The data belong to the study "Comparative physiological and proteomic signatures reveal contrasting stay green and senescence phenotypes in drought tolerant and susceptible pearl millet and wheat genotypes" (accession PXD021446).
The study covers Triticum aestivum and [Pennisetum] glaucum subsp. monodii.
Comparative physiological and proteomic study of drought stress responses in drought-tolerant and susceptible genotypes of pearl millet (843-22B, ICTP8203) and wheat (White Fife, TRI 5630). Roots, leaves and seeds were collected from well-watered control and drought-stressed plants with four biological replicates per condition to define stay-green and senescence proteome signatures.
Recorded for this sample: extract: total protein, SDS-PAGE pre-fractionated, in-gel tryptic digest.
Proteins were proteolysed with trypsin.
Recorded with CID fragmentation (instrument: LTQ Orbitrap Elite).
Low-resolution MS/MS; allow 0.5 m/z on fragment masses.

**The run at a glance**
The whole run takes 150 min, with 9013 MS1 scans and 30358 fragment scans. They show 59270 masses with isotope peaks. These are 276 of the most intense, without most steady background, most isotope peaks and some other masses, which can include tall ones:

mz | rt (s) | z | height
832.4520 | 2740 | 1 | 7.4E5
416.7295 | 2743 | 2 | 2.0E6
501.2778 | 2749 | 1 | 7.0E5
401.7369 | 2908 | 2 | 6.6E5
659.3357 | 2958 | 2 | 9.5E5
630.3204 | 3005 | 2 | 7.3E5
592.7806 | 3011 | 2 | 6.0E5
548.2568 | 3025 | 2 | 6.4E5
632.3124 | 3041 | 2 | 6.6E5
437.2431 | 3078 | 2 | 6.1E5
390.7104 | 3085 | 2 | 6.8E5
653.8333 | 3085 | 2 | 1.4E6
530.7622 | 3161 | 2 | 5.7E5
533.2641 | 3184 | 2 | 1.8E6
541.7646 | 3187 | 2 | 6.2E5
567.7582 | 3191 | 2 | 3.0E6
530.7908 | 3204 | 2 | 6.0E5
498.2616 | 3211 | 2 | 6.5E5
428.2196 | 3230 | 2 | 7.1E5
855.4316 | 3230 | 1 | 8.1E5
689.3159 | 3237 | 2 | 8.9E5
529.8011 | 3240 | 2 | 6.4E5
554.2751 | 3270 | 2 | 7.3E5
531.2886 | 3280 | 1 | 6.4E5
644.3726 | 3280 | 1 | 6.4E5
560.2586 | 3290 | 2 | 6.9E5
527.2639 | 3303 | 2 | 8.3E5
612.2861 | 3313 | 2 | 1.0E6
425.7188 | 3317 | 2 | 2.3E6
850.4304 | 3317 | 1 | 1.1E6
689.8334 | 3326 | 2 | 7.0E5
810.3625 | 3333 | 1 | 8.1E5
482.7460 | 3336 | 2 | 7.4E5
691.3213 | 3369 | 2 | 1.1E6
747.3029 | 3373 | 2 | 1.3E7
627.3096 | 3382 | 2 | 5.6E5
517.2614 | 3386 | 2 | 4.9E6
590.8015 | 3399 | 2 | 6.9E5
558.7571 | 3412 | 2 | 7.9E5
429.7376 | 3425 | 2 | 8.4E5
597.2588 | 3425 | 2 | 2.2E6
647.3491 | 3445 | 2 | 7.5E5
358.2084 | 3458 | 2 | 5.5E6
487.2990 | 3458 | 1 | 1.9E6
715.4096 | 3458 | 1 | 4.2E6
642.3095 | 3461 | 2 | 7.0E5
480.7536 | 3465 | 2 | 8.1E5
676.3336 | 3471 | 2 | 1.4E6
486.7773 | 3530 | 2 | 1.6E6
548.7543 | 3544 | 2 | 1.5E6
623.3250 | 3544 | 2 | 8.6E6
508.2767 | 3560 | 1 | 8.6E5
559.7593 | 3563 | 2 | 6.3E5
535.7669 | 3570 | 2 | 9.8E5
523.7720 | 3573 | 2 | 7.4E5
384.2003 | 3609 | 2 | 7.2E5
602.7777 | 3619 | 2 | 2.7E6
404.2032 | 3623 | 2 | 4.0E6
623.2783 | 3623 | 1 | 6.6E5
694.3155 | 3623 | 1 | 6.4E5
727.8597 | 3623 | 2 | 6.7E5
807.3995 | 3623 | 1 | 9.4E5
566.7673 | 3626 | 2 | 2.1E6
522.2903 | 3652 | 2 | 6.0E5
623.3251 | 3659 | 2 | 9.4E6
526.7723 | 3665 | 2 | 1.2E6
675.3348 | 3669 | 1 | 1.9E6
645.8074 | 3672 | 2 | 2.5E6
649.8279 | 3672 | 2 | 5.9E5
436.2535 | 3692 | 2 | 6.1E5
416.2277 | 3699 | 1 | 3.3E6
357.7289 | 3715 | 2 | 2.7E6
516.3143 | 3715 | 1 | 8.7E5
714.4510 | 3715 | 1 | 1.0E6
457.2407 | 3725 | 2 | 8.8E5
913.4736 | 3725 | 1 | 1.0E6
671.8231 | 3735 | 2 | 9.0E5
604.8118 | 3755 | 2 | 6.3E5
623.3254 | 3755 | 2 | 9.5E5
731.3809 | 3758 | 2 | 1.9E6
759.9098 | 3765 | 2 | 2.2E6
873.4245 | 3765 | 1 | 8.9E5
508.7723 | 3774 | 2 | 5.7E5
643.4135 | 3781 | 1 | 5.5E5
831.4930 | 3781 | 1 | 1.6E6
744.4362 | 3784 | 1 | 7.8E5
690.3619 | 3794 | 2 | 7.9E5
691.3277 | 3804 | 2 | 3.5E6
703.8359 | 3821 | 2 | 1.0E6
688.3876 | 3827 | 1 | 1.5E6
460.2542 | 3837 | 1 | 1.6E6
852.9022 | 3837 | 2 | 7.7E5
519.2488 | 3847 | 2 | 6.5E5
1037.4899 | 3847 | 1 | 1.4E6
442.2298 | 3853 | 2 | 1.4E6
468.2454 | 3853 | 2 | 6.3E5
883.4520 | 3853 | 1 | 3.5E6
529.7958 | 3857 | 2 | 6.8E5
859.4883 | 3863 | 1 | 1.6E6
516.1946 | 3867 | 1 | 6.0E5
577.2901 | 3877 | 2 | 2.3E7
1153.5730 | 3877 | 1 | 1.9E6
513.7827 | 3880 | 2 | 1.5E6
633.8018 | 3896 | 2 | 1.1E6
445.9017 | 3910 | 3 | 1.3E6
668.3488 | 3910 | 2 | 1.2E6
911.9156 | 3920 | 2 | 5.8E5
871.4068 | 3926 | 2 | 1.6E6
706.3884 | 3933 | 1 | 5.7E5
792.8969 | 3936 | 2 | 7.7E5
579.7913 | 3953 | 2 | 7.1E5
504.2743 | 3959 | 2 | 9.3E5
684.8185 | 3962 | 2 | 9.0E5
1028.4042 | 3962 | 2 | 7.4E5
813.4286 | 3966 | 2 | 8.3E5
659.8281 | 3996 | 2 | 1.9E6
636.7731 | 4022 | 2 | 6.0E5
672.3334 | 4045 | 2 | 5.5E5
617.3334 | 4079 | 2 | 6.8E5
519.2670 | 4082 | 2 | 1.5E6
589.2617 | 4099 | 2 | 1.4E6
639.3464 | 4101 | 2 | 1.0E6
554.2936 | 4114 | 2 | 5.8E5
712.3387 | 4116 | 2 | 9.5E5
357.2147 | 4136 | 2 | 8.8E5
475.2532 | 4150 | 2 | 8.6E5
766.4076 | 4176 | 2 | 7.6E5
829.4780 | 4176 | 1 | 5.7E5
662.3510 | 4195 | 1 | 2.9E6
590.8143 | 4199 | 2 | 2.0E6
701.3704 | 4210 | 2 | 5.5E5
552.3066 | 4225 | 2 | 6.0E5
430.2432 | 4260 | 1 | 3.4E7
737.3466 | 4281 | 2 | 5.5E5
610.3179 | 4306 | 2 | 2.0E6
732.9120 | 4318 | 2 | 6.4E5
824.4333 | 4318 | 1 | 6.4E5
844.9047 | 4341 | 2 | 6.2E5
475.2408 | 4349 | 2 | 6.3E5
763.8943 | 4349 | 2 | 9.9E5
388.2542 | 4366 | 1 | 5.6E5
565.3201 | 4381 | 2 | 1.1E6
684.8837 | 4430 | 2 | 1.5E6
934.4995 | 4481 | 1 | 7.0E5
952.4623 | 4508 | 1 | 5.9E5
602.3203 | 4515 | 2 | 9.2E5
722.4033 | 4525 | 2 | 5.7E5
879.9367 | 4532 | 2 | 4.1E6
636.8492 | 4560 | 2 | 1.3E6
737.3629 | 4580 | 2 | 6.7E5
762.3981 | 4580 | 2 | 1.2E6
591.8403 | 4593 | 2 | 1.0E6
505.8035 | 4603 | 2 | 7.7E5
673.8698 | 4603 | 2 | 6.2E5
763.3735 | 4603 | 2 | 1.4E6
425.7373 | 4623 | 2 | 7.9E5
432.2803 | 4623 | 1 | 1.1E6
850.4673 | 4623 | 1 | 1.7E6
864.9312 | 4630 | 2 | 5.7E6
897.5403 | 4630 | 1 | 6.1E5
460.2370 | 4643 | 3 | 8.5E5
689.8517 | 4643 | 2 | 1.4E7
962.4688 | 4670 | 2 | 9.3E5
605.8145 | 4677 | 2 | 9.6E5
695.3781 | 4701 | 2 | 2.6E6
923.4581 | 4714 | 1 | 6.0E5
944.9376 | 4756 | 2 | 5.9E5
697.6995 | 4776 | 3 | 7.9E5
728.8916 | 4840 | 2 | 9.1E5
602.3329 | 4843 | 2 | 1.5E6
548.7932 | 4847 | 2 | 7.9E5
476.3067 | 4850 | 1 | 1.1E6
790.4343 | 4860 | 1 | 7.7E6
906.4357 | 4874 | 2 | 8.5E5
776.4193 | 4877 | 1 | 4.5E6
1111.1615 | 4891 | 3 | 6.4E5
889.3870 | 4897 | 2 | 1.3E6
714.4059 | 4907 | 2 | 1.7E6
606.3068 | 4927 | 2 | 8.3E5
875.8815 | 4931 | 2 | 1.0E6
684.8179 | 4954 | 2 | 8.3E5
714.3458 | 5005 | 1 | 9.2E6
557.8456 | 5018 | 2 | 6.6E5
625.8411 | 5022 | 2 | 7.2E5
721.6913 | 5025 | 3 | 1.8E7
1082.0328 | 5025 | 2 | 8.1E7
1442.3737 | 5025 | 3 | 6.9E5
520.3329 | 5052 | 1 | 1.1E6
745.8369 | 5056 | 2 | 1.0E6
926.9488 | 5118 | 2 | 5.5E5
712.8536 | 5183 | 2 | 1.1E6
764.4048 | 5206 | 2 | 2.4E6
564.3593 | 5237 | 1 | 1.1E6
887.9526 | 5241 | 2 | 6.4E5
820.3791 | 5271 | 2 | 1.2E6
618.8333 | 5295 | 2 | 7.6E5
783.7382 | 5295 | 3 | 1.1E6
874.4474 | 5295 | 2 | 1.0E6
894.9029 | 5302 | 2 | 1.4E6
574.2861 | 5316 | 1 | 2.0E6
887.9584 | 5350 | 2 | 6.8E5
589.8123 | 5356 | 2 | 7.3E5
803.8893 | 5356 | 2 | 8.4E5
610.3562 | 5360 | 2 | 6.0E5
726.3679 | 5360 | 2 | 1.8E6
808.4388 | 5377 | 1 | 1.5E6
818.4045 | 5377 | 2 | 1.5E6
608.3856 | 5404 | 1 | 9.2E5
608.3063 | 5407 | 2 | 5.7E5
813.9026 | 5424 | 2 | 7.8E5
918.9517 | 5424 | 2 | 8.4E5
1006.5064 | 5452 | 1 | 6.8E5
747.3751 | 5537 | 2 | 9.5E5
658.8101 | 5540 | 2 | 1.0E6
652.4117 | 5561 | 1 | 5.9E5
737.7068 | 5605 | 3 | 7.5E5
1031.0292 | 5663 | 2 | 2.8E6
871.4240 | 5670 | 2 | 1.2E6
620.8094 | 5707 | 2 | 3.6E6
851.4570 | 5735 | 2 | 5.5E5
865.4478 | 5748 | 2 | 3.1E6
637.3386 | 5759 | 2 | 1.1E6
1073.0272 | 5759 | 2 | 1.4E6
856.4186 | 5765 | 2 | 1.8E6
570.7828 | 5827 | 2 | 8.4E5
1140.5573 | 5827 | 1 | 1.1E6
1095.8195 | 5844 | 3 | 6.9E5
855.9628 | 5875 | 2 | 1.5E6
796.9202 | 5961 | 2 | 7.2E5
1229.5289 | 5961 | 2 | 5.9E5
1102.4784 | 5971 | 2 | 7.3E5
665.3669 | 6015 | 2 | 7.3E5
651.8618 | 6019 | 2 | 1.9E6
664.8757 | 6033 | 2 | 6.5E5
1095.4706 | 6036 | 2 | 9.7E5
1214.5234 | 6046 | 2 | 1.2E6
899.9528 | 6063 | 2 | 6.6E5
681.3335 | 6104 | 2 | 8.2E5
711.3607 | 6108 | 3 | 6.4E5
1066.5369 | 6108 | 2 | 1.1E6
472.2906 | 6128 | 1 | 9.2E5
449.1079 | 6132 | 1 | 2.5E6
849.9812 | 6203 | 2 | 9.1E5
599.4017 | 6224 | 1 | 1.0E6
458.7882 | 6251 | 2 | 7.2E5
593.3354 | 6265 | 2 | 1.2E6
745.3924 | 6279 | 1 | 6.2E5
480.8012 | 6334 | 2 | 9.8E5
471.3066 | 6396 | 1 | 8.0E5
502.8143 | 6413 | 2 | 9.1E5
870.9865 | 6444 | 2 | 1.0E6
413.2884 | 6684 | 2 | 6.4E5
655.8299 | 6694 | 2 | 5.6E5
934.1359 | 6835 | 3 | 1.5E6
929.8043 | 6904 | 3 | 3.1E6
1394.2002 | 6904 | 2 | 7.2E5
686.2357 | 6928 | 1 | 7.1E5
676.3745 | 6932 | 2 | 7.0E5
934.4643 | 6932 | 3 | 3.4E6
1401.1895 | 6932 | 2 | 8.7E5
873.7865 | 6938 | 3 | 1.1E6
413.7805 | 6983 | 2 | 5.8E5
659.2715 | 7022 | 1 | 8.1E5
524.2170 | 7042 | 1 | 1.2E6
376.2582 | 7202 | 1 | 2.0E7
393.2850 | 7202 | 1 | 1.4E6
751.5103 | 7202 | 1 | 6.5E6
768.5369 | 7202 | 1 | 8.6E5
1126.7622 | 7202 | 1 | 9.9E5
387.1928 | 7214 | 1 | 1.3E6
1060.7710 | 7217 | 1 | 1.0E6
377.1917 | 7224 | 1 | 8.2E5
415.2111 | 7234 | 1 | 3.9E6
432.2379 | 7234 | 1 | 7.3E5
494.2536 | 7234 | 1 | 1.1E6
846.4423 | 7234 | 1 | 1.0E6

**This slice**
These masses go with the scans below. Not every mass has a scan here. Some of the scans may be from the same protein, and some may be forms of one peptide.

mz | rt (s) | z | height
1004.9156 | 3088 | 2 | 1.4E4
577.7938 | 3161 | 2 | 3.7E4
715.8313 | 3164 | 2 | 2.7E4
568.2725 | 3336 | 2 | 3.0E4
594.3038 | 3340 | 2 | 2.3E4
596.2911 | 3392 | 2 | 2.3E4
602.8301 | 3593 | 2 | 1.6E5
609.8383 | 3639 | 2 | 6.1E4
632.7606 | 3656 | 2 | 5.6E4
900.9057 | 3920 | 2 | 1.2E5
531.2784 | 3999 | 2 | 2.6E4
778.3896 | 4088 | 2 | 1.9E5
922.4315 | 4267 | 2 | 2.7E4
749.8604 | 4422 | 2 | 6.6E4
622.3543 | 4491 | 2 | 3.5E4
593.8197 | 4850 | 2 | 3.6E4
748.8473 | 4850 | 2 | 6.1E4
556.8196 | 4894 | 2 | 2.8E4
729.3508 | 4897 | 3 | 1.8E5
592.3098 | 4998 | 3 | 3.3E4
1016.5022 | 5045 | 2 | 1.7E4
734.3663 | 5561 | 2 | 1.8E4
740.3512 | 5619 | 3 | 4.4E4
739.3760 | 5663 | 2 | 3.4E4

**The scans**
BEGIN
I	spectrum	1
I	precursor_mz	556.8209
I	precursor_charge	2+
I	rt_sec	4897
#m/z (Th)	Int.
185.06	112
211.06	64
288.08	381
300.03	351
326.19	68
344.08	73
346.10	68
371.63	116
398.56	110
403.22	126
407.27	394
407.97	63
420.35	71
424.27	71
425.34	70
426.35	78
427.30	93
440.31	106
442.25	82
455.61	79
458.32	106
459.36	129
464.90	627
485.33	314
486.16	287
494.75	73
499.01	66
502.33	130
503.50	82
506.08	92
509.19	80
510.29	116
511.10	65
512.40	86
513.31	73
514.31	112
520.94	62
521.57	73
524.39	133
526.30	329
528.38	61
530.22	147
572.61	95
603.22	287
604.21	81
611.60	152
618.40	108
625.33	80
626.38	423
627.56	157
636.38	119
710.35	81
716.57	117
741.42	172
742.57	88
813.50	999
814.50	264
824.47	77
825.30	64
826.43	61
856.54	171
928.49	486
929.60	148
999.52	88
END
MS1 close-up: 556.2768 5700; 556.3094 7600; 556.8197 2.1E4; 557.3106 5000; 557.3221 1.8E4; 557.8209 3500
First choice: LADPLTVDLR - near certain
Protein: Uncharacterized protein (A0A3B6IUQ8, Triticum aestivum)
Annotated peaks: 185.06: b2, 288.08: y2, 300.03: b3, 403.22: y3, 407.27: y7^2+, 464.90: y8^2+, 502.33: y4, 510.29: b5, 603.22: y5, 604.21: y5 iso1, 710.35: b7, 716.57: y6, 813.50: y7, 814.50: y7 iso1, 928.49: y8, 929.60: y8 iso1, 999.52: y9

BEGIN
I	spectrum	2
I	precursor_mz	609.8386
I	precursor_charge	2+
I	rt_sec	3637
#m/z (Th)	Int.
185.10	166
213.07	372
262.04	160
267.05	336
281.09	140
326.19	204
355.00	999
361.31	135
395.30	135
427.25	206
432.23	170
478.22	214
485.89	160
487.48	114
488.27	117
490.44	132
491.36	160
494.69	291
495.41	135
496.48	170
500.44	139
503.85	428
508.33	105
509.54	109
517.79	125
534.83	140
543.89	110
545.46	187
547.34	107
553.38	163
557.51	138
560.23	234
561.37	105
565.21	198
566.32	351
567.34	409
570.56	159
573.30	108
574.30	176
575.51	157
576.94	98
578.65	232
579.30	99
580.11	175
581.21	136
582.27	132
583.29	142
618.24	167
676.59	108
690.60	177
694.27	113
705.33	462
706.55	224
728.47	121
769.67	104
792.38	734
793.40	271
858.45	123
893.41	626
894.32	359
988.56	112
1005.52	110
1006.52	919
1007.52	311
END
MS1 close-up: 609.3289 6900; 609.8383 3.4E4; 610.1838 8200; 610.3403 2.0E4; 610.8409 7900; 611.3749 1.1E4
First choice: VILTSSDAAVSR - near certain
Protein: NAD-dependent epimerase/dehydratase domain-containing protein (CFC21_019190, A0A9R1J4N0, Triticum aestivum)
Annotated peaks: 185.10: a2, 213.07: b2, 262.04: y2, 326.19: b3, 361.31: y3, 427.25: b4, 432.23: y4, 503.85: y10^2+, 583.29: b6-18, 618.24: y6, 705.33: y7, 792.38: y8, 793.40: y8 iso1, 858.45: b9, 893.41: y9, 894.32: y9 iso1, 1006.52: y10, 1007.52: y10 iso1

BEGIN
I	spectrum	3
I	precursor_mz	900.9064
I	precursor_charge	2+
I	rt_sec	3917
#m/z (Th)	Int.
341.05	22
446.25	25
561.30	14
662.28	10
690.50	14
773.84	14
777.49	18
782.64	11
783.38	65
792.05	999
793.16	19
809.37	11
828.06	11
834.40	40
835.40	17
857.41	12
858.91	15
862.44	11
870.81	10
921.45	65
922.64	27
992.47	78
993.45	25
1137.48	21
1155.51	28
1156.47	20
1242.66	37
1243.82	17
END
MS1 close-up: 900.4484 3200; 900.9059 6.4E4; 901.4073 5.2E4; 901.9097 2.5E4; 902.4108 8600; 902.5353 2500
First choice: FAPGGESYASGSEDGTIR - near certain
Protein: a variant or close relative of Serine-threonine kinase receptor-associated protein (CFC21_103670, A0A9R1N6M5, Triticum aestivum)
Annotated peaks: 446.25: y4, 561.30: y5, 792.05: y16^2+, 809.37: b8, 834.40: y8, 835.40: y8 iso1, 921.45: y9, 922.64: y9 iso1, 992.47: y10, 993.45: y10 iso1, 1137.48: y11-18, 1155.51: y11, 1156.47: y11 iso1, 1242.66: y12, 1243.82: y12 iso1

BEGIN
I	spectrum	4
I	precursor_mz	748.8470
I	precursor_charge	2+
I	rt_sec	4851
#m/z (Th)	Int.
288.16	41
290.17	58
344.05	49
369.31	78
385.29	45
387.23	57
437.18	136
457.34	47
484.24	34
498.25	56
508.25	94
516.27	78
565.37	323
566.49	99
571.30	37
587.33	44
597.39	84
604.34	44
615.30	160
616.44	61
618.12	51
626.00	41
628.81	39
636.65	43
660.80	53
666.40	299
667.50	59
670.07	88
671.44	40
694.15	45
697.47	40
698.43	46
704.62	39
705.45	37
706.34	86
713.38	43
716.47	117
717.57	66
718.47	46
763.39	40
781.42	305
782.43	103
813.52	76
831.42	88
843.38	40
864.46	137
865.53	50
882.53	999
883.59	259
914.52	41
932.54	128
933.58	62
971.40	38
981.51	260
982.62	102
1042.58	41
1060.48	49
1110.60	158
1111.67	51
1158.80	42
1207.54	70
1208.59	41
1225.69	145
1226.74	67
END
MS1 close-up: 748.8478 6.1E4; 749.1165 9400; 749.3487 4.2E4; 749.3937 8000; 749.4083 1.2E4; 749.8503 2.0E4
First choice: SALDEVTDTGAFDR - near certain
Protein: GST C-terminal domain-containing protein (CFC21_081957, A0A9R1I690, Triticum aestivum)
Annotated peaks: 290.17: y2, 369.31: b4-18, 387.23: b4, 437.18: y3, 498.25: b5-18, 508.25: y4, 516.27: b5, 565.37: y5, 566.49: y5 iso1, 587.33: a6, 597.39: b6-18, 615.30: b6, 616.44: b6 iso1, 666.40: y6, 667.50: y6 iso1, 670.07: y12^2+, 698.43: b7-18, 716.47: b7, 717.57: b7 iso1, 763.39: y7-18, 781.42: y7, 782.43: y7 iso1, 813.52: b8-18, 831.42: b8, 864.46: y8-18, 882.53: y8, 883.59: y8 iso1, 914.52: b9-18, 932.54: b9, 933.58: b9 iso1, 981.51: y9, 982.62: y9 iso1, 1042.58: b11-18, 1060.48: b11, 1110.60: y10, 1111.67: y10 iso1, 1225.69: y11, 1226.74: y11 iso1

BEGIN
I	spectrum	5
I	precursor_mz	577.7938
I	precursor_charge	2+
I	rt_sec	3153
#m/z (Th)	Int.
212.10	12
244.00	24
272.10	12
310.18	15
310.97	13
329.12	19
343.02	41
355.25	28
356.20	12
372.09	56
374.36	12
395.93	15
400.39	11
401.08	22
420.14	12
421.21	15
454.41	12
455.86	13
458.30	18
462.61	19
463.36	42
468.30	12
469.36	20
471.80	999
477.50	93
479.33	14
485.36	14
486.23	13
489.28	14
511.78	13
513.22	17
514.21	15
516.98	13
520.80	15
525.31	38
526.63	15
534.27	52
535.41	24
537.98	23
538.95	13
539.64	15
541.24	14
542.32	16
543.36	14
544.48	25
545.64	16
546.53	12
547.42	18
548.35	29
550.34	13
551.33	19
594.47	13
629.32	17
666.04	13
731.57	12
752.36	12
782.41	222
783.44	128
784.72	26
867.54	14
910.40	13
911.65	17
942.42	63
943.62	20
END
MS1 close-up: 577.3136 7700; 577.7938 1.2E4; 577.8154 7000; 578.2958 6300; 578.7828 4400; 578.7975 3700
First choice: LVPNSADDAPR - likely
Protein: Uncharacterized protein (A0A3B6IUQ8, Triticum aestivum), if the peptide is right
Annotated peaks: 343.02: y3, 471.80: y9^2+, 942.42: y9, 943.62: y9 iso1

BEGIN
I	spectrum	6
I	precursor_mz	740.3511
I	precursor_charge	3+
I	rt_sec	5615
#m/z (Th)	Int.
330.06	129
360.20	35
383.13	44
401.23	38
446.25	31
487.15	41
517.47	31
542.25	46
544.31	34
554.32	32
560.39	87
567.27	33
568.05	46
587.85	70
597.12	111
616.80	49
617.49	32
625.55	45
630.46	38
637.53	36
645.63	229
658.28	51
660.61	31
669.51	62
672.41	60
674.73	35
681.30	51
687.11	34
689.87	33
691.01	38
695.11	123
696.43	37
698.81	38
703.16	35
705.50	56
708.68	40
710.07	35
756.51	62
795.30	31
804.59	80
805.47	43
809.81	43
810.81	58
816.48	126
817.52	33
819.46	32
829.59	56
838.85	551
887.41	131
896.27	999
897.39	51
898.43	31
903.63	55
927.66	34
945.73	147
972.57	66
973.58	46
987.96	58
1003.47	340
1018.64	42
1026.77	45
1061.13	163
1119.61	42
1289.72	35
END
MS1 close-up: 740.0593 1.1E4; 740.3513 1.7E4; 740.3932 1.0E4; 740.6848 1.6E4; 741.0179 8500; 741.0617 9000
First choice: VDDVDGETVGLFGVFDGHGGAR - near certain
Protein: protein-serine/threonine phosphatase (CFC21_082592, A0A9R1I6T2, Triticum aestivum)
Annotated peaks: 330.06: b3, 360.20: y4, 544.31: b5, 554.32: y6, 560.39: y11^2+, 645.63: y13^2+, 669.51: y7, 695.11: y14^2+, 816.48: y8, 817.52: y8 iso1, 838.85: y17^2+, 887.41: y18-18^2+ or y18-17^2+, 896.27: y18^2+, 945.73: y19^2+, 972.57: y10, 973.58: y10 iso1, 1003.47: y20^2+, 1119.61: y11, 1289.72: y13

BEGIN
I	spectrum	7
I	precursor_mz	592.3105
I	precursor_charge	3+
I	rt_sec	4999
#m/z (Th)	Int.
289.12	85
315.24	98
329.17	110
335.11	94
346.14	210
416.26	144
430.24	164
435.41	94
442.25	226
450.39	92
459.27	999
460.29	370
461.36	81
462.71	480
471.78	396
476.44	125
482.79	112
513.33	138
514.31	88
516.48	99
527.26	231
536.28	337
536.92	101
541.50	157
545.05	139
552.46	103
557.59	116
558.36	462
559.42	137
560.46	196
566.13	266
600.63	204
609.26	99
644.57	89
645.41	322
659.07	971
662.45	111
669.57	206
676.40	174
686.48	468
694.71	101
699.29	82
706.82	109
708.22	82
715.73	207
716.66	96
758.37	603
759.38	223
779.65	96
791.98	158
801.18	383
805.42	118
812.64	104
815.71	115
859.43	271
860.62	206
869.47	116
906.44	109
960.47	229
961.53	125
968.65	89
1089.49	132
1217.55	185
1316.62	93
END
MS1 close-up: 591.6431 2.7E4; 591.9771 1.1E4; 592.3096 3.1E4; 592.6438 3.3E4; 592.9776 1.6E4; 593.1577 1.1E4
First choice: GTGTAAVTATADRWAVAR - long shot
Protein: non-specific serine/threonine protein kinase (LOC123189216, A0A3B5XW21, Triticum aestivum), if the peptide is right
Annotated peaks: 289.12: a4, 416.26: y4 or b10^2+, 459.27: b6, 460.29: b6 iso1, 558.36: b7, 559.42: b7 iso1, 609.26: y11^2+, 659.07: y12^2+, 694.71: y13^2+, 706.82: b15-18^2+, 715.73: b15^2+, 758.37: y6, 759.38: y6 iso1, 791.98: b17-18^2+, 801.18: b17^2+, 859.43: y17^2+, 1217.55: y11, 1316.62: y12

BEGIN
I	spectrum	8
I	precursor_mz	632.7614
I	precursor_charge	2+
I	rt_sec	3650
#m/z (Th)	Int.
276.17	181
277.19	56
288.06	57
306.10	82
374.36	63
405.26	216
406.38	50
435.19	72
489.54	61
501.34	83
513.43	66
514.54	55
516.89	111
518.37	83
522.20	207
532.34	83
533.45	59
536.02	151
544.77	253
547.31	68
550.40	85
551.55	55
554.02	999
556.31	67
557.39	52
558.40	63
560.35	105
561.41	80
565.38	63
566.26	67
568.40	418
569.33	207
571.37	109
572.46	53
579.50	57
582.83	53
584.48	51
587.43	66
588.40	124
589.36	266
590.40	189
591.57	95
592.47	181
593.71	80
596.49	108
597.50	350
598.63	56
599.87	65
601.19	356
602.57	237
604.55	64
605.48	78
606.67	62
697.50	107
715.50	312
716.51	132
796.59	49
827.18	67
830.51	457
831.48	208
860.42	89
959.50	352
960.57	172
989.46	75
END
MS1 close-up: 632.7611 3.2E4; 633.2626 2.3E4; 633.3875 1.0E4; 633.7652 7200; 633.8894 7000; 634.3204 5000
First choice: ASM(ox)EDFYETR - near certain
Protein: protein-serine/threonine phosphatase (CFC21_082592, A0A9R1I6T2, Triticum aestivum)
Annotated peaks: 276.17: y2, 306.10: b3, 405.26: y3, 406.38: y3 iso1, 435.19: b4, 532.34: b5-18, 550.40: y4-18 or b5, 554.02: y8^2+, 568.40: y4, 569.33: y4 iso1, 597.50: y9^2+, 697.50: y5-18 or b6, 715.50: y5, 716.51: y5 iso1, 830.51: y6, 831.48: y6 iso1, 860.42: b7, 959.50: y7, 960.57: y7 iso1, 989.46: b8

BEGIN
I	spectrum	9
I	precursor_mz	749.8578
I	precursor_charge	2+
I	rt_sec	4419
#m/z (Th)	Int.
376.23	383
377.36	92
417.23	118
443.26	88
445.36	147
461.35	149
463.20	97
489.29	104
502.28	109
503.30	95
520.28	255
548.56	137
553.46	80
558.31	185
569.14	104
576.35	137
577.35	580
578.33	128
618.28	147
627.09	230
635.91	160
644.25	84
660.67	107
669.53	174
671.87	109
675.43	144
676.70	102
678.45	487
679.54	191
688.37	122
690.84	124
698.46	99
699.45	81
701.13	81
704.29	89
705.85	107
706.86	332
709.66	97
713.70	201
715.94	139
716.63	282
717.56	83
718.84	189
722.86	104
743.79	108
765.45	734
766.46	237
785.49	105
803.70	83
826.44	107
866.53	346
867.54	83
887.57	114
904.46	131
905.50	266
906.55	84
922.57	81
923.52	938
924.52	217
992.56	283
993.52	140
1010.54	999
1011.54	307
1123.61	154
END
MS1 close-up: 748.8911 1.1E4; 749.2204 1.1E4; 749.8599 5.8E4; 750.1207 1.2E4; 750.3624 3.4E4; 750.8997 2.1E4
First choice: LDFLSGTSTGGSNSR - near certain
Protein: Cytochrome b561 and DOMON domain-containing protein (A0A3B6JKU4, Triticum aestivum)
Annotated peaks: 376.23: y3 or b3, 461.35: a4, 463.20: y4, 489.29: b4, 502.28: y5-18, 520.28: y5, 553.46: y12-18^2+, 558.31: b5-18, 576.35: b5, 577.35: y6, 578.33: y6 iso1, 635.91: y13^2+, 678.45: y7, 679.54: y7 iso1, 765.45: y8, 766.46: y8 iso1, 866.53: y9, 867.54: y9 iso1, 904.46: b9-18, 922.57: b9, 923.52: y10, 924.52: y10 iso1, 992.56: y11-18, 1010.54: y11, 1011.54: y11 iso1, 1123.61: y12 or b12

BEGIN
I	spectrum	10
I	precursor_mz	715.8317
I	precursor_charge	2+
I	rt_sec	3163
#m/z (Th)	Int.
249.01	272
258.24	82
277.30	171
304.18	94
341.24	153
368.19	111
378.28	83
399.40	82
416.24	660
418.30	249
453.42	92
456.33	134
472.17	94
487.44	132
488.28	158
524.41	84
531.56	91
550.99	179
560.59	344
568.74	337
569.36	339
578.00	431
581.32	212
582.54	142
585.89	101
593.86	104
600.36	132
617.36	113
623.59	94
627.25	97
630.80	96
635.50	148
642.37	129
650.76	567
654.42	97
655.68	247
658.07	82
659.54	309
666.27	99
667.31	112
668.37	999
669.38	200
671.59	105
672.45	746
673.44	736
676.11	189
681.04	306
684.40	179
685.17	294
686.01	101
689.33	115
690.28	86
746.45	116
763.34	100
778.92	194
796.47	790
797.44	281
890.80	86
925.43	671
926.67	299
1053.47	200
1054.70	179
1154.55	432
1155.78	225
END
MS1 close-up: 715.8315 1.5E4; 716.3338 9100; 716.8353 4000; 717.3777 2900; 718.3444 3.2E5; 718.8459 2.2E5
First choice: IYTQEQSYNER - near certain
Protein: RRM domain-containing protein (CFC21_064527, A0A9R1H3E0, Triticum aestivum)
Annotated peaks: 277.30: b2, 304.18: y2, 378.28: b3, 418.30: y3, 488.28: b4-18, 578.00: y9^2+, 581.32: y4, 617.36: b5-18, 659.54: y10^2+, 668.37: y5, 669.38: y5 iso1, 746.45: b6-17, 763.34: b6, 796.47: y6, 797.44: y6 iso1, 925.43: y7, 1053.47: y8, 1154.55: y9

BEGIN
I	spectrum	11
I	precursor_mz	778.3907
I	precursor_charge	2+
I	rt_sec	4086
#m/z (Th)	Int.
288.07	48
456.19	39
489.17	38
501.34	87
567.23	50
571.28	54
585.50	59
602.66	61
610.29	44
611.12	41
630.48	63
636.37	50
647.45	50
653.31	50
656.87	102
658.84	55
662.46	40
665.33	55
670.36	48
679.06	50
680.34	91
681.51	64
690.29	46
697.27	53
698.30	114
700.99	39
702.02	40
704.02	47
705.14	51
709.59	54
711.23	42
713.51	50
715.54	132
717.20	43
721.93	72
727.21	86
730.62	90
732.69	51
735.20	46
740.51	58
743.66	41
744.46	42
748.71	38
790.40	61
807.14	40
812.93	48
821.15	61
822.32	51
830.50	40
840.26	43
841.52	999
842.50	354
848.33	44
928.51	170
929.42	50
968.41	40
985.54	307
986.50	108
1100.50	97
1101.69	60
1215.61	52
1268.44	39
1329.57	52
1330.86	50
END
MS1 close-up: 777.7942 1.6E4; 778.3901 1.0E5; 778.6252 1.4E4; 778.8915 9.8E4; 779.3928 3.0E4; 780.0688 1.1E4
First choice: LLNDDGSPNENVIR - near certain
Protein: EF-hand domain-containing protein (LOC123077748, A0A3B6GTQ6, Triticum aestivum)
Annotated peaks: 456.19: b4, 501.34: y4, 571.28: b5, 610.29: b6-18, 630.48: y5, 665.33: y12^2+, 697.27: b7-18, 698.30: b7-17, 715.54: b7, 721.93: y13^2+, 744.46: y6, 841.52: y7, 842.50: y7 iso1, 928.51: y8, 929.42: y8 iso1, 968.41: y9-17, 985.54: y9, 986.50: y9 iso1, 1100.50: y10, 1101.69: y10 iso1, 1215.61: y11, 1329.57: y12

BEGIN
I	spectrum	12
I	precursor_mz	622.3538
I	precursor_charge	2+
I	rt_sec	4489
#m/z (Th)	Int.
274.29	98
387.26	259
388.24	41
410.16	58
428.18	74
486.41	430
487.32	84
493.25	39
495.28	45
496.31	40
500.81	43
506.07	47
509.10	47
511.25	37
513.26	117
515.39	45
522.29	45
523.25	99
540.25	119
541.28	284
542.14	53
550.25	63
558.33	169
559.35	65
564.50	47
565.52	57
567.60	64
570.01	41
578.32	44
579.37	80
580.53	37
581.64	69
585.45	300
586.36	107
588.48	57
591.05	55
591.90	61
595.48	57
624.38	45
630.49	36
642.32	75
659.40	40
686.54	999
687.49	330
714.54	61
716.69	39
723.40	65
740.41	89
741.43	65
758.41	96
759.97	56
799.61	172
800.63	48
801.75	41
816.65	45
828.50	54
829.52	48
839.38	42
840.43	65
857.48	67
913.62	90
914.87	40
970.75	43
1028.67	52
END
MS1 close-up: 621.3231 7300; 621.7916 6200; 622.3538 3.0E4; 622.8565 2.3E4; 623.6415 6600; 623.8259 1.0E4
First choice: GSADNITVVIVR - near certain
Protein: protein-serine/threonine phosphatase (CFC21_082592, A0A9R1I6T2, Triticum aestivum)
Annotated peaks: 274.29: y2, 387.26: y3, 388.24: y3 iso1, 428.18: b5-17, 486.41: y4, 487.32: y4 iso1, 540.25: b6-18, 541.28: b6-17, 542.14: b6-17 iso1, 558.33: b6, 559.35: b6 iso1, 585.45: y5, 586.36: y5 iso1, 642.32: b7-17, 659.40: b7, 686.54: y6, 687.49: y6 iso1, 740.41: b8-18, 758.41: b8, 799.61: y7, 800.63: y7 iso1, 839.38: b9-18, 840.43: b9-17, 857.48: b9, 913.62: y8, 1028.67: y9

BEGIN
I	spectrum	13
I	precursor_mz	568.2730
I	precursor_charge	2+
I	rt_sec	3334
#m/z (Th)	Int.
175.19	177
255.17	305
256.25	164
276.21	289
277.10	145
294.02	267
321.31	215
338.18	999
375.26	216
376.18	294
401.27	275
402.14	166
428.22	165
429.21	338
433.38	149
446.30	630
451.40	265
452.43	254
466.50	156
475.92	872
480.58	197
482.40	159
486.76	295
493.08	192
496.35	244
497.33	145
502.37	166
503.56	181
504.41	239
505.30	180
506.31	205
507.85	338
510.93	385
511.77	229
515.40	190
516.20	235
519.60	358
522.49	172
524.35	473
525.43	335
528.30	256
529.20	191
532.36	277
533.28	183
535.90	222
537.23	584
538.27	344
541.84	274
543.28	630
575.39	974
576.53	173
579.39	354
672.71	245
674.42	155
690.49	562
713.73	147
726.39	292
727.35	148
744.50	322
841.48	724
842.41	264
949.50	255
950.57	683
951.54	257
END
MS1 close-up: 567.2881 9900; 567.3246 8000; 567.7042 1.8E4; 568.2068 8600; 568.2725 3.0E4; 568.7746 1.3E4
First choice: QGPYDEAVTR - near certain
Protein: GST C-terminal domain-containing protein (CFC21_081957, A0A9R1I690, Triticum aestivum)
Annotated peaks: 175.19: y1, 255.17: a3, 276.21: y2, 375.26: y3, 428.22: b4-18, 429.21: b4-17, 446.30: b4 or y4, 475.92: y8^2+, 504.41: y9^2+, 543.28: b5-18, 575.39: y5, 576.53: y5 iso1, 690.49: y6, 950.57: y8, 951.54: y8 iso1

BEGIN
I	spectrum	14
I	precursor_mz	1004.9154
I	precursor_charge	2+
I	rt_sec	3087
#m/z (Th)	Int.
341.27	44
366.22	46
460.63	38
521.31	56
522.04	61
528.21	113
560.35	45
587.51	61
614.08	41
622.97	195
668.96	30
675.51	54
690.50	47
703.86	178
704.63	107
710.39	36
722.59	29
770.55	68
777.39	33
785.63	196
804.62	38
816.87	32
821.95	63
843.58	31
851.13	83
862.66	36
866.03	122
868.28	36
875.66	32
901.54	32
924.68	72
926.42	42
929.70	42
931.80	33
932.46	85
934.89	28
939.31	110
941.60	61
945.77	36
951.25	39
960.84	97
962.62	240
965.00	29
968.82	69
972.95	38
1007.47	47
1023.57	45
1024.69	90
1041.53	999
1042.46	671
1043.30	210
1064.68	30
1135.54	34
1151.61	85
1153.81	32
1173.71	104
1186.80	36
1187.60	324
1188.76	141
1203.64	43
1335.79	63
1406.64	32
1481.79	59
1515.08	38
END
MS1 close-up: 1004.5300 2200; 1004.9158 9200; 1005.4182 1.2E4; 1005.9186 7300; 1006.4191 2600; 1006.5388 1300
First choice: unidentified

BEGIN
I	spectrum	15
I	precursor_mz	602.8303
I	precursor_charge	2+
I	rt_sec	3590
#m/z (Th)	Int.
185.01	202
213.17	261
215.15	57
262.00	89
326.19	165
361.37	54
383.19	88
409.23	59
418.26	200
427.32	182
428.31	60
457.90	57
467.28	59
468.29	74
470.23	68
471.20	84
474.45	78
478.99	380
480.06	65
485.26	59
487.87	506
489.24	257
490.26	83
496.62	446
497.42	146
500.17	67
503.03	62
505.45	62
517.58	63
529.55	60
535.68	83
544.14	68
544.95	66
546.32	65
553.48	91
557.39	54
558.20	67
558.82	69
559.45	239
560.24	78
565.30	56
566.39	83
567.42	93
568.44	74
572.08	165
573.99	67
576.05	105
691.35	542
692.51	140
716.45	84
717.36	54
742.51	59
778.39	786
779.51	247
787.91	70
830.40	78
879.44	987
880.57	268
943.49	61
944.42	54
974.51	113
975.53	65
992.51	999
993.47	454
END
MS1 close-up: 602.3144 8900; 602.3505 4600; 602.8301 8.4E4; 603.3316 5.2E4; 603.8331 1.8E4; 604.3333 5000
First choice: VILTSSDAGVSR - near certain
Protein: a variant or close relative of NAD-dependent epimerase/dehydratase domain-containing protein (CFC21_019190, A0A9R1J4N0, Triticum aestivum)
Annotated peaks: 213.17: b2, 326.19: b3, 361.37: y3, 409.23: b4-18, 418.26: y4, 427.32: b4, 428.31: b4 iso1, 471.20: y5-18, 487.87: y10-18^2+, 489.24: y5, 490.26: y5 iso1, 496.62: y10^2+, 553.48: y11^2+, 691.35: y7, 692.51: y7 iso1, 716.45: b7, 778.39: y8, 779.51: y8 iso1, 879.44: y9, 880.57: y9 iso1, 943.49: b10, 974.51: y10-18, 992.51: y10, 993.47: y10 iso1

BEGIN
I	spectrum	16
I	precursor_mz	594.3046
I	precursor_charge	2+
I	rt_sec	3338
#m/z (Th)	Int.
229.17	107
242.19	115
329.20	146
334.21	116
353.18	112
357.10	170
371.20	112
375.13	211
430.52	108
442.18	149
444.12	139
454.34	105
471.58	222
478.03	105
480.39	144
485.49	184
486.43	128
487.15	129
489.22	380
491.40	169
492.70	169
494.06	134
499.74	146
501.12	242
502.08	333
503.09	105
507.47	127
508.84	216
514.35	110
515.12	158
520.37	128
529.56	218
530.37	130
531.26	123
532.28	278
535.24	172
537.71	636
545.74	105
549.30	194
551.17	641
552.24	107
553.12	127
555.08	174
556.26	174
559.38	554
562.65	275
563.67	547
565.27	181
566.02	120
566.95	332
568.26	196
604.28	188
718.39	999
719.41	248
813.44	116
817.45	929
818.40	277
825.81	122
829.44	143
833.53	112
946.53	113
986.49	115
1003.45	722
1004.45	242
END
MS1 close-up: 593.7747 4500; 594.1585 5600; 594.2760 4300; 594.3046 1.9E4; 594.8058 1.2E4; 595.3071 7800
First choice: IAGEVNDNSLR - near certain
Protein: Protein kinase domain-containing protein (LOC123105933, A0A3B6KRS2, Triticum aestivum)
Annotated peaks: 242.19: b3, 353.18: b4-18, 371.20: b4, 375.13: y3, 489.22: y4, 502.08: y9^2+, 537.71: y10^2+, 604.28: y5, 718.39: y6, 719.41: y6 iso1, 813.44: b8, 817.45: y7, 818.40: y7 iso1, 946.53: y8, 1003.45: y9, 1004.45: y9 iso1

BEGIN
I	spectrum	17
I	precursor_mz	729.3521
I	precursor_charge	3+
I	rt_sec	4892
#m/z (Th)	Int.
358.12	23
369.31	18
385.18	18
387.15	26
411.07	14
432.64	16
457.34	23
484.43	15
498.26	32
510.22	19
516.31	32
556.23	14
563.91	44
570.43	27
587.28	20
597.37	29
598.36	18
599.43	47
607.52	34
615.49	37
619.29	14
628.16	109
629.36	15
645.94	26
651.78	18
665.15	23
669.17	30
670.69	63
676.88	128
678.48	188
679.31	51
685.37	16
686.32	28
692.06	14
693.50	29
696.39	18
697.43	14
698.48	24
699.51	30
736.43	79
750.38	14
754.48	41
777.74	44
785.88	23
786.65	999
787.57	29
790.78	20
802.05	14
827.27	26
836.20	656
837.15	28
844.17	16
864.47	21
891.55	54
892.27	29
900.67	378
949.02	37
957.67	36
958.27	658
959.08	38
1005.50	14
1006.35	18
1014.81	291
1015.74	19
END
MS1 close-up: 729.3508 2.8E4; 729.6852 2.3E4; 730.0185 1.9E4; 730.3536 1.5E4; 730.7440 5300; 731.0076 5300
Against scan 4, the neutral mass is about 689.36 Da heavier. Recurring here: scan 4's b5 and b6. Moved by the same mass, divided by the ion's charge: that scan's y12^2+ to 1014.81 (y18^2+ here).
First choice: SALDEVTDTGAFDRTPSTFR - near certain
Protein: GST C-terminal domain-containing protein (CFC21_081957, A0A9R1I690, Triticum aestivum)
Annotated peaks: 516.31: b5, 599.43: y10^2+, 607.52: y5, 615.49: b6, 628.16: y11^2+, 676.88: y18^3+, 678.48: y12^2+, 698.48: b7-18, 786.65: y14^2+, 836.20: y15^2+, 864.47: y7, 900.67: y16^2+, 958.27: y17^2+, 1014.81: y18^2+

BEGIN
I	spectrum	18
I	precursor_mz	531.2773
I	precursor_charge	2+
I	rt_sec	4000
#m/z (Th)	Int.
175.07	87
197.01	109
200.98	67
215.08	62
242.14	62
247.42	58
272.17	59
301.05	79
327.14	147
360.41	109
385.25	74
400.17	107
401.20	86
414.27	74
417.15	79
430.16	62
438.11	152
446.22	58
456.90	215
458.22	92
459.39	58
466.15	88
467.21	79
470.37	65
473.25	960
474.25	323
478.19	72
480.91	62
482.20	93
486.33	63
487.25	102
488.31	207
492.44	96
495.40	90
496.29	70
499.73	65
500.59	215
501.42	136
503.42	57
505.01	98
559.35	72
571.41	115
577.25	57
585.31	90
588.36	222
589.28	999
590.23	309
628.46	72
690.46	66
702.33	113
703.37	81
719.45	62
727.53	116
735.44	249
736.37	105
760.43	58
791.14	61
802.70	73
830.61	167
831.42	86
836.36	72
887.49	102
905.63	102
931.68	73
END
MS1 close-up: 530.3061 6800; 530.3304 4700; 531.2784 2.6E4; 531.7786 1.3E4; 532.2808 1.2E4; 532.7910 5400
First choice: (ac)-AGRFDLQGR - very likely
Protein: Uricase (LOC100037659, A0A9R1FMU7, Triticum aestivum)
Annotated peaks: 175.07: y1, 215.08: y2-17, 327.14: b3, 473.25: y4, 588.36: y5, 589.28: b5, 590.23: b5 iso1, 702.33: b6, 735.44: y6, 736.37: y6 iso1, 887.49: b8

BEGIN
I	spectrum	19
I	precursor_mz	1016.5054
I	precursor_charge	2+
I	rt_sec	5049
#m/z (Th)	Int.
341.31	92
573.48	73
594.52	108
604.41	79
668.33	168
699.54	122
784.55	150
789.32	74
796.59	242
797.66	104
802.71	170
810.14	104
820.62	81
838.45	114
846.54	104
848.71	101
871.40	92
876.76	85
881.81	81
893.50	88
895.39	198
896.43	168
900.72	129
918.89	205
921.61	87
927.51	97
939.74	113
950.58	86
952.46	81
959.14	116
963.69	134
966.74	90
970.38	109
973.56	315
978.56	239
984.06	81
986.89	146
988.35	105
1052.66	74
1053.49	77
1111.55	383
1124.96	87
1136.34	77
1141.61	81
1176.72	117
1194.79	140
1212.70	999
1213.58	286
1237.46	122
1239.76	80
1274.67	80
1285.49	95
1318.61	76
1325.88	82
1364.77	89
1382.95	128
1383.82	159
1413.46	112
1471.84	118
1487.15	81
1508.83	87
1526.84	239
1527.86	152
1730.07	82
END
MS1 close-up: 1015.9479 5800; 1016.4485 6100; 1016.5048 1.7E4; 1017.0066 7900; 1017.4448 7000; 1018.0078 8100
First choice: GFSLTGSGITTDVQTSYAAR - near certain
Protein: EF-hand domain-containing protein (LOC123077748, A0A3B6GTQ6, Triticum aestivum)
Annotated peaks: 668.33: y6, 796.59: y7, 797.66: y7 iso1, 820.62: b9, 895.39: y8, 921.61: b10, 988.35: y19^2+, 1111.55: y10, 1212.70: y11, 1213.58: y11 iso1, 1325.88: y12, 1364.77: b14, 1382.95: y13, 1508.83: y15-18, 1526.84: y15, 1527.86: y15 iso1

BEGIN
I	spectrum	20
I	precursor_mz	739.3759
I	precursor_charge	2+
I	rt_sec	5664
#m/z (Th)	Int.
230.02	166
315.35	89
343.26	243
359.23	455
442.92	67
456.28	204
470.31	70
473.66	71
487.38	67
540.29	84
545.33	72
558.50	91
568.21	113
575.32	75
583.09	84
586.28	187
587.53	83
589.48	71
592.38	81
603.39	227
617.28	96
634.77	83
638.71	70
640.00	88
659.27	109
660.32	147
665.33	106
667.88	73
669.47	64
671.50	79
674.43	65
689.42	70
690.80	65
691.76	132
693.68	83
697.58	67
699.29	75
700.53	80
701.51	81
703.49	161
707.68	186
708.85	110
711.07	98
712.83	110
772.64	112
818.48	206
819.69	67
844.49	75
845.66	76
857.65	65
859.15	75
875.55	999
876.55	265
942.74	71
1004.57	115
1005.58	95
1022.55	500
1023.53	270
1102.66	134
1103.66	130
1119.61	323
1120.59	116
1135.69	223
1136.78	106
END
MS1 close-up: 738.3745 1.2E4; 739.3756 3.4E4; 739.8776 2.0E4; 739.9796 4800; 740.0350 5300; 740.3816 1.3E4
First choice: DNILFGSPFQPSR - near certain
Protein: ABC-type xenobiotic transporter (LOC123190459, A0A3B6B5F5, Triticum aestivum)
Annotated peaks: 230.02: b2, 315.35: a3, 343.26: b3, 359.23: y3, 456.28: b4, 470.31: y4-17, 487.38: y4, 575.32: a5, 586.28: b5-17, 603.39: b5, 617.28: y5-17, 660.32: b6, 818.48: y7, 844.49: b8, 875.55: y8, 876.55: y8 iso1, 1004.57: y9-18, 1022.55: y9, 1023.53: y9 iso1, 1102.66: b10-17, 1119.61: b10, 1120.59: b10 iso1, 1135.69: y10, 1136.78: y10 iso1

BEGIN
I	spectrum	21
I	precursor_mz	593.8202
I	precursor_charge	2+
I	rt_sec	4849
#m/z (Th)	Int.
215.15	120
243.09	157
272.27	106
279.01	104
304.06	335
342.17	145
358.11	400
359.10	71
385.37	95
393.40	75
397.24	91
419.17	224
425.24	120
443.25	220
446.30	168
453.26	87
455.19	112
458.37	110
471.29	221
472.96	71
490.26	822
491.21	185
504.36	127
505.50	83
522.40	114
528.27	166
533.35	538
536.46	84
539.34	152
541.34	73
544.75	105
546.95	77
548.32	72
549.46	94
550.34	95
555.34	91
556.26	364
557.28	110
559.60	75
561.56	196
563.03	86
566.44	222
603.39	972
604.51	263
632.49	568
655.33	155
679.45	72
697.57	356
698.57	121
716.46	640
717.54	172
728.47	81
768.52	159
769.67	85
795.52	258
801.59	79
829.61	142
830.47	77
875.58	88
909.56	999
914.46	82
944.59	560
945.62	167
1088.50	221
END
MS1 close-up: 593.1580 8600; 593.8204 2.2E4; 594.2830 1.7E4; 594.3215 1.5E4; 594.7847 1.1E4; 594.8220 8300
First choice: LEDLLLADER - near certain
Protein: ABC-type xenobiotic transporter (LOC123190459, A0A3B6B5F5, Triticum aestivum)
Annotated peaks: 215.15: a2, 243.09: b2, 304.06: y2, 358.11: b3, 359.10: b3 iso1, 419.17: y3, 443.25: a4, 453.26: b4-18, 471.29: b4, 472.96: y8^2+, 490.26: y4, 491.21: y4 iso1, 566.44: b5-18, 603.39: y5, 604.51: y5 iso1, 679.45: b6-18, 697.57: b6, 698.57: b6 iso1, 716.46: y6, 717.54: y6 iso1, 768.52: b7, 769.67: b7 iso1, 829.61: y7, 830.47: y7 iso1, 944.59: y8, 945.62: y8 iso1

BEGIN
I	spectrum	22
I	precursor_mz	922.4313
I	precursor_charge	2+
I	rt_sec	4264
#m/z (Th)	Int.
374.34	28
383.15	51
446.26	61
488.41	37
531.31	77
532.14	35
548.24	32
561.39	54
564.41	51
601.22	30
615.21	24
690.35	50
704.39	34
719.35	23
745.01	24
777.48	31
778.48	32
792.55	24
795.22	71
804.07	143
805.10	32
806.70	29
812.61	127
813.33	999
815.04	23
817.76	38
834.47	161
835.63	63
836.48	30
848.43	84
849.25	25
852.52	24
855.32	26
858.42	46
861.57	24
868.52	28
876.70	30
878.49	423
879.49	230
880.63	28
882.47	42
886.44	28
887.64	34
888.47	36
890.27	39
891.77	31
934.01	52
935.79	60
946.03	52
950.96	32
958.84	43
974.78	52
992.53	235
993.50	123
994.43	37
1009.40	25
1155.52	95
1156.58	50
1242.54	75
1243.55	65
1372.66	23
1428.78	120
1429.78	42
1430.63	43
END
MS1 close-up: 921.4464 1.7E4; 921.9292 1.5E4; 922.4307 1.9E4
First choice: FAPVGESYASGSEDGTIR selected as M+1 - near certain
Protein: Serine-threonine kinase receptor-associated protein (CFC21_103670, A0A9R1N6M5, Triticum aestivum)
Annotated peaks: 446.26: y4, 561.39: y5, 601.22: b6, 690.35: y6, 777.48: y7, 804.07: y16-18^2+, 813.33: y16^2+, 834.47: y8, 835.63: y8 iso1, 848.43: y17^2+, 992.53: y10, 993.50: y10 iso1, 1009.40: b10, 1155.52: y11, 1156.58: y11 iso1, 1242.54: y12, 1243.55: y12 iso1, 1428.78: y14, 1429.78: y14 iso1

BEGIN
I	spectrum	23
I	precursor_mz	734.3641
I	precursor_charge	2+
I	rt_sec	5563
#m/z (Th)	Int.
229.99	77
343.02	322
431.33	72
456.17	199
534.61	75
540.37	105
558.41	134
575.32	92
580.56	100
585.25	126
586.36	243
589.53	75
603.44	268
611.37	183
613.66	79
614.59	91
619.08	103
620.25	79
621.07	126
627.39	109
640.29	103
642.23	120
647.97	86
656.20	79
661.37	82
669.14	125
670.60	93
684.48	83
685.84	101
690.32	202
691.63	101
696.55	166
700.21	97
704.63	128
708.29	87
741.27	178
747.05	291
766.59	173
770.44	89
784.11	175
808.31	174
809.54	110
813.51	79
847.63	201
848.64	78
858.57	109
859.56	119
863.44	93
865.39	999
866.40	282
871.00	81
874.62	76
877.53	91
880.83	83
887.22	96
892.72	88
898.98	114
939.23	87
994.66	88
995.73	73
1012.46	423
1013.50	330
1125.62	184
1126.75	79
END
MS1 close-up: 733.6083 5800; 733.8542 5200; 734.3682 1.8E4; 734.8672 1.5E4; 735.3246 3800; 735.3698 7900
First choice: DNILFGSPFQSSR - near certain
Protein: a variant or close relative of ABC-type xenobiotic transporter (LOC123190459, A0A3B6B5F5, Triticum aestivum)
Annotated peaks: 229.99: b2, 343.02: b3, 456.17: b4, 575.32: a5, 585.25: b5-18, 586.36: b5-17, 603.44: b5, 642.23: b6-18, 808.31: y7, 865.39: y8, 866.40: y8 iso1, 1012.46: y9, 1013.50: y9 iso1, 1125.62: y10, 1126.75: y10 iso1

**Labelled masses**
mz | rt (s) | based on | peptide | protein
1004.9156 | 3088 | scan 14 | unknown | -
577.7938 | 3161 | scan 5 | LVPNSADDAPR (uncertain) | Uncharacterized protein (A0A3B6IUQ8), if the peptide is right
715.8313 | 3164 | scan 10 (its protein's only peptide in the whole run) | IYTQEQSYNER | RRM domain-containing protein (A0A9R1H3E0) (rests on one peptide)
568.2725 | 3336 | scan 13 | QGPYDEAVTR | GST C-terminal domain-containing protein (A0A9R1I690)
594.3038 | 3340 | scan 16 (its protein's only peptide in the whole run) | IAGEVNDNSLR | Protein kinase domain-containing protein (A0A3B6KRS2) (rests on one peptide)
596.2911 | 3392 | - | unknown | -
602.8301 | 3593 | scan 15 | VILTSSDAGVSR | a variant or close relative of NAD-dependent epimerase/dehydratase domain-containing protein (A0A9R1J4N0)
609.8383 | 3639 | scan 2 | VILTSSDAAVSR | NAD-dependent epimerase/dehydratase domain-containing protein (A0A9R1J4N0)
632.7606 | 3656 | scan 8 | ASM(ox)EDFYETR | protein-serine/threonine phosphatase (A0A9R1I6T2)
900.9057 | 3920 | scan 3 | FAPGGESYASGSEDGTIR | a variant or close relative of Serine-threonine kinase receptor-associated protein (A0A9R1N6M5)
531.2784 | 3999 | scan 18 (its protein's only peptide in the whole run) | (ac)-AGRFDLQGR | Uricase (A0A9R1FMU7) (rests on one peptide)
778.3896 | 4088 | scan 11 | LLNDDGSPNENVIR | EF-hand domain-containing protein (A0A3B6GTQ6)
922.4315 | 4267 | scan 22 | FAPVGESYASGSEDGTIR selected as M+1 | Serine-threonine kinase receptor-associated protein (A0A9R1N6M5)
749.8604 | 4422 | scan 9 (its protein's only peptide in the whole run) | LDFLSGTSTGGSNSR | Cytochrome b561 and DOMON domain-containing protein (A0A3B6JKU4) (rests on one peptide)
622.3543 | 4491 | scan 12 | GSADNITVVIVR | protein-serine/threonine phosphatase (A0A9R1I6T2)
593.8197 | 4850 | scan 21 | LEDLLLADER | ABC-type xenobiotic transporter (A0A3B6B5F5)
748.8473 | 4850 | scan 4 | SALDEVTDTGAFDR | GST C-terminal domain-containing protein (A0A9R1I690)
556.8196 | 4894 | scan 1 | LADPLTVDLR | Uncharacterized protein (A0A3B6IUQ8)
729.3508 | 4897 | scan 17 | SALDEVTDTGAFDRTPSTFR | GST C-terminal domain-containing protein (A0A9R1I690)
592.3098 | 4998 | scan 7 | GTGTAAVTATADRWAVAR (only a guess) | non-specific serine/threonine protein kinase (A0A3B5XW21), if the peptide is right
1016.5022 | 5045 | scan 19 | GFSLTGSGITTDVQTSYAAR | EF-hand domain-containing protein (A0A3B6GTQ6)
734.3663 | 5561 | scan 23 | DNILFGSPFQSSR | a variant or close relative of ABC-type xenobiotic transporter (A0A3B6B5F5)
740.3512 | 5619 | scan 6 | VDDVDGETVGLFGVFDGHGGAR | protein-serine/threonine phosphatase (A0A9R1I6T2)
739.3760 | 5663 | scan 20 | DNILFGSPFQPSR | ABC-type xenobiotic transporter (A0A3B6B5F5)

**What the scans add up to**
- Scans 2 and 15: 2 peptides of NAD-dependent epimerase/dehydratase domain-containing protein (CFC21_019190, A0A9R1J4N0, Triticum aestivum) or of its close relatives.
- Scans 3 and 22: 2 peptides of Serine-threonine kinase receptor-associated protein (CFC21_103670, A0A9R1N6M5, Triticum aestivum) or of its close relatives.
- Scans 4, 13 and 17: 3 peptides of GST C-terminal domain-containing protein (CFC21_081957, A0A9R1I690, Triticum aestivum). These scans cover residues 45-64 and 241-250 of its 366 residues.
- Scans 6, 8 and 12: 3 peptides of protein-serine/threonine phosphatase (CFC21_082592, A0A9R1I6T2, Triticum aestivum). These scans cover residues 83-114 and 306-317 of its 348 residues.
- Scans 11 and 19: 2 peptides of EF-hand domain-containing protein (LOC123077748, A0A3B6GTQ6, Triticum aestivum). These scans cover residues 194-213 and 294-307 of its 580 residues.
- Scans 20, 21 and 23: 3 peptides of ABC-type xenobiotic transporter (LOC123190459, A0A3B6B5F5, Triticum aestivum) or of its close relatives.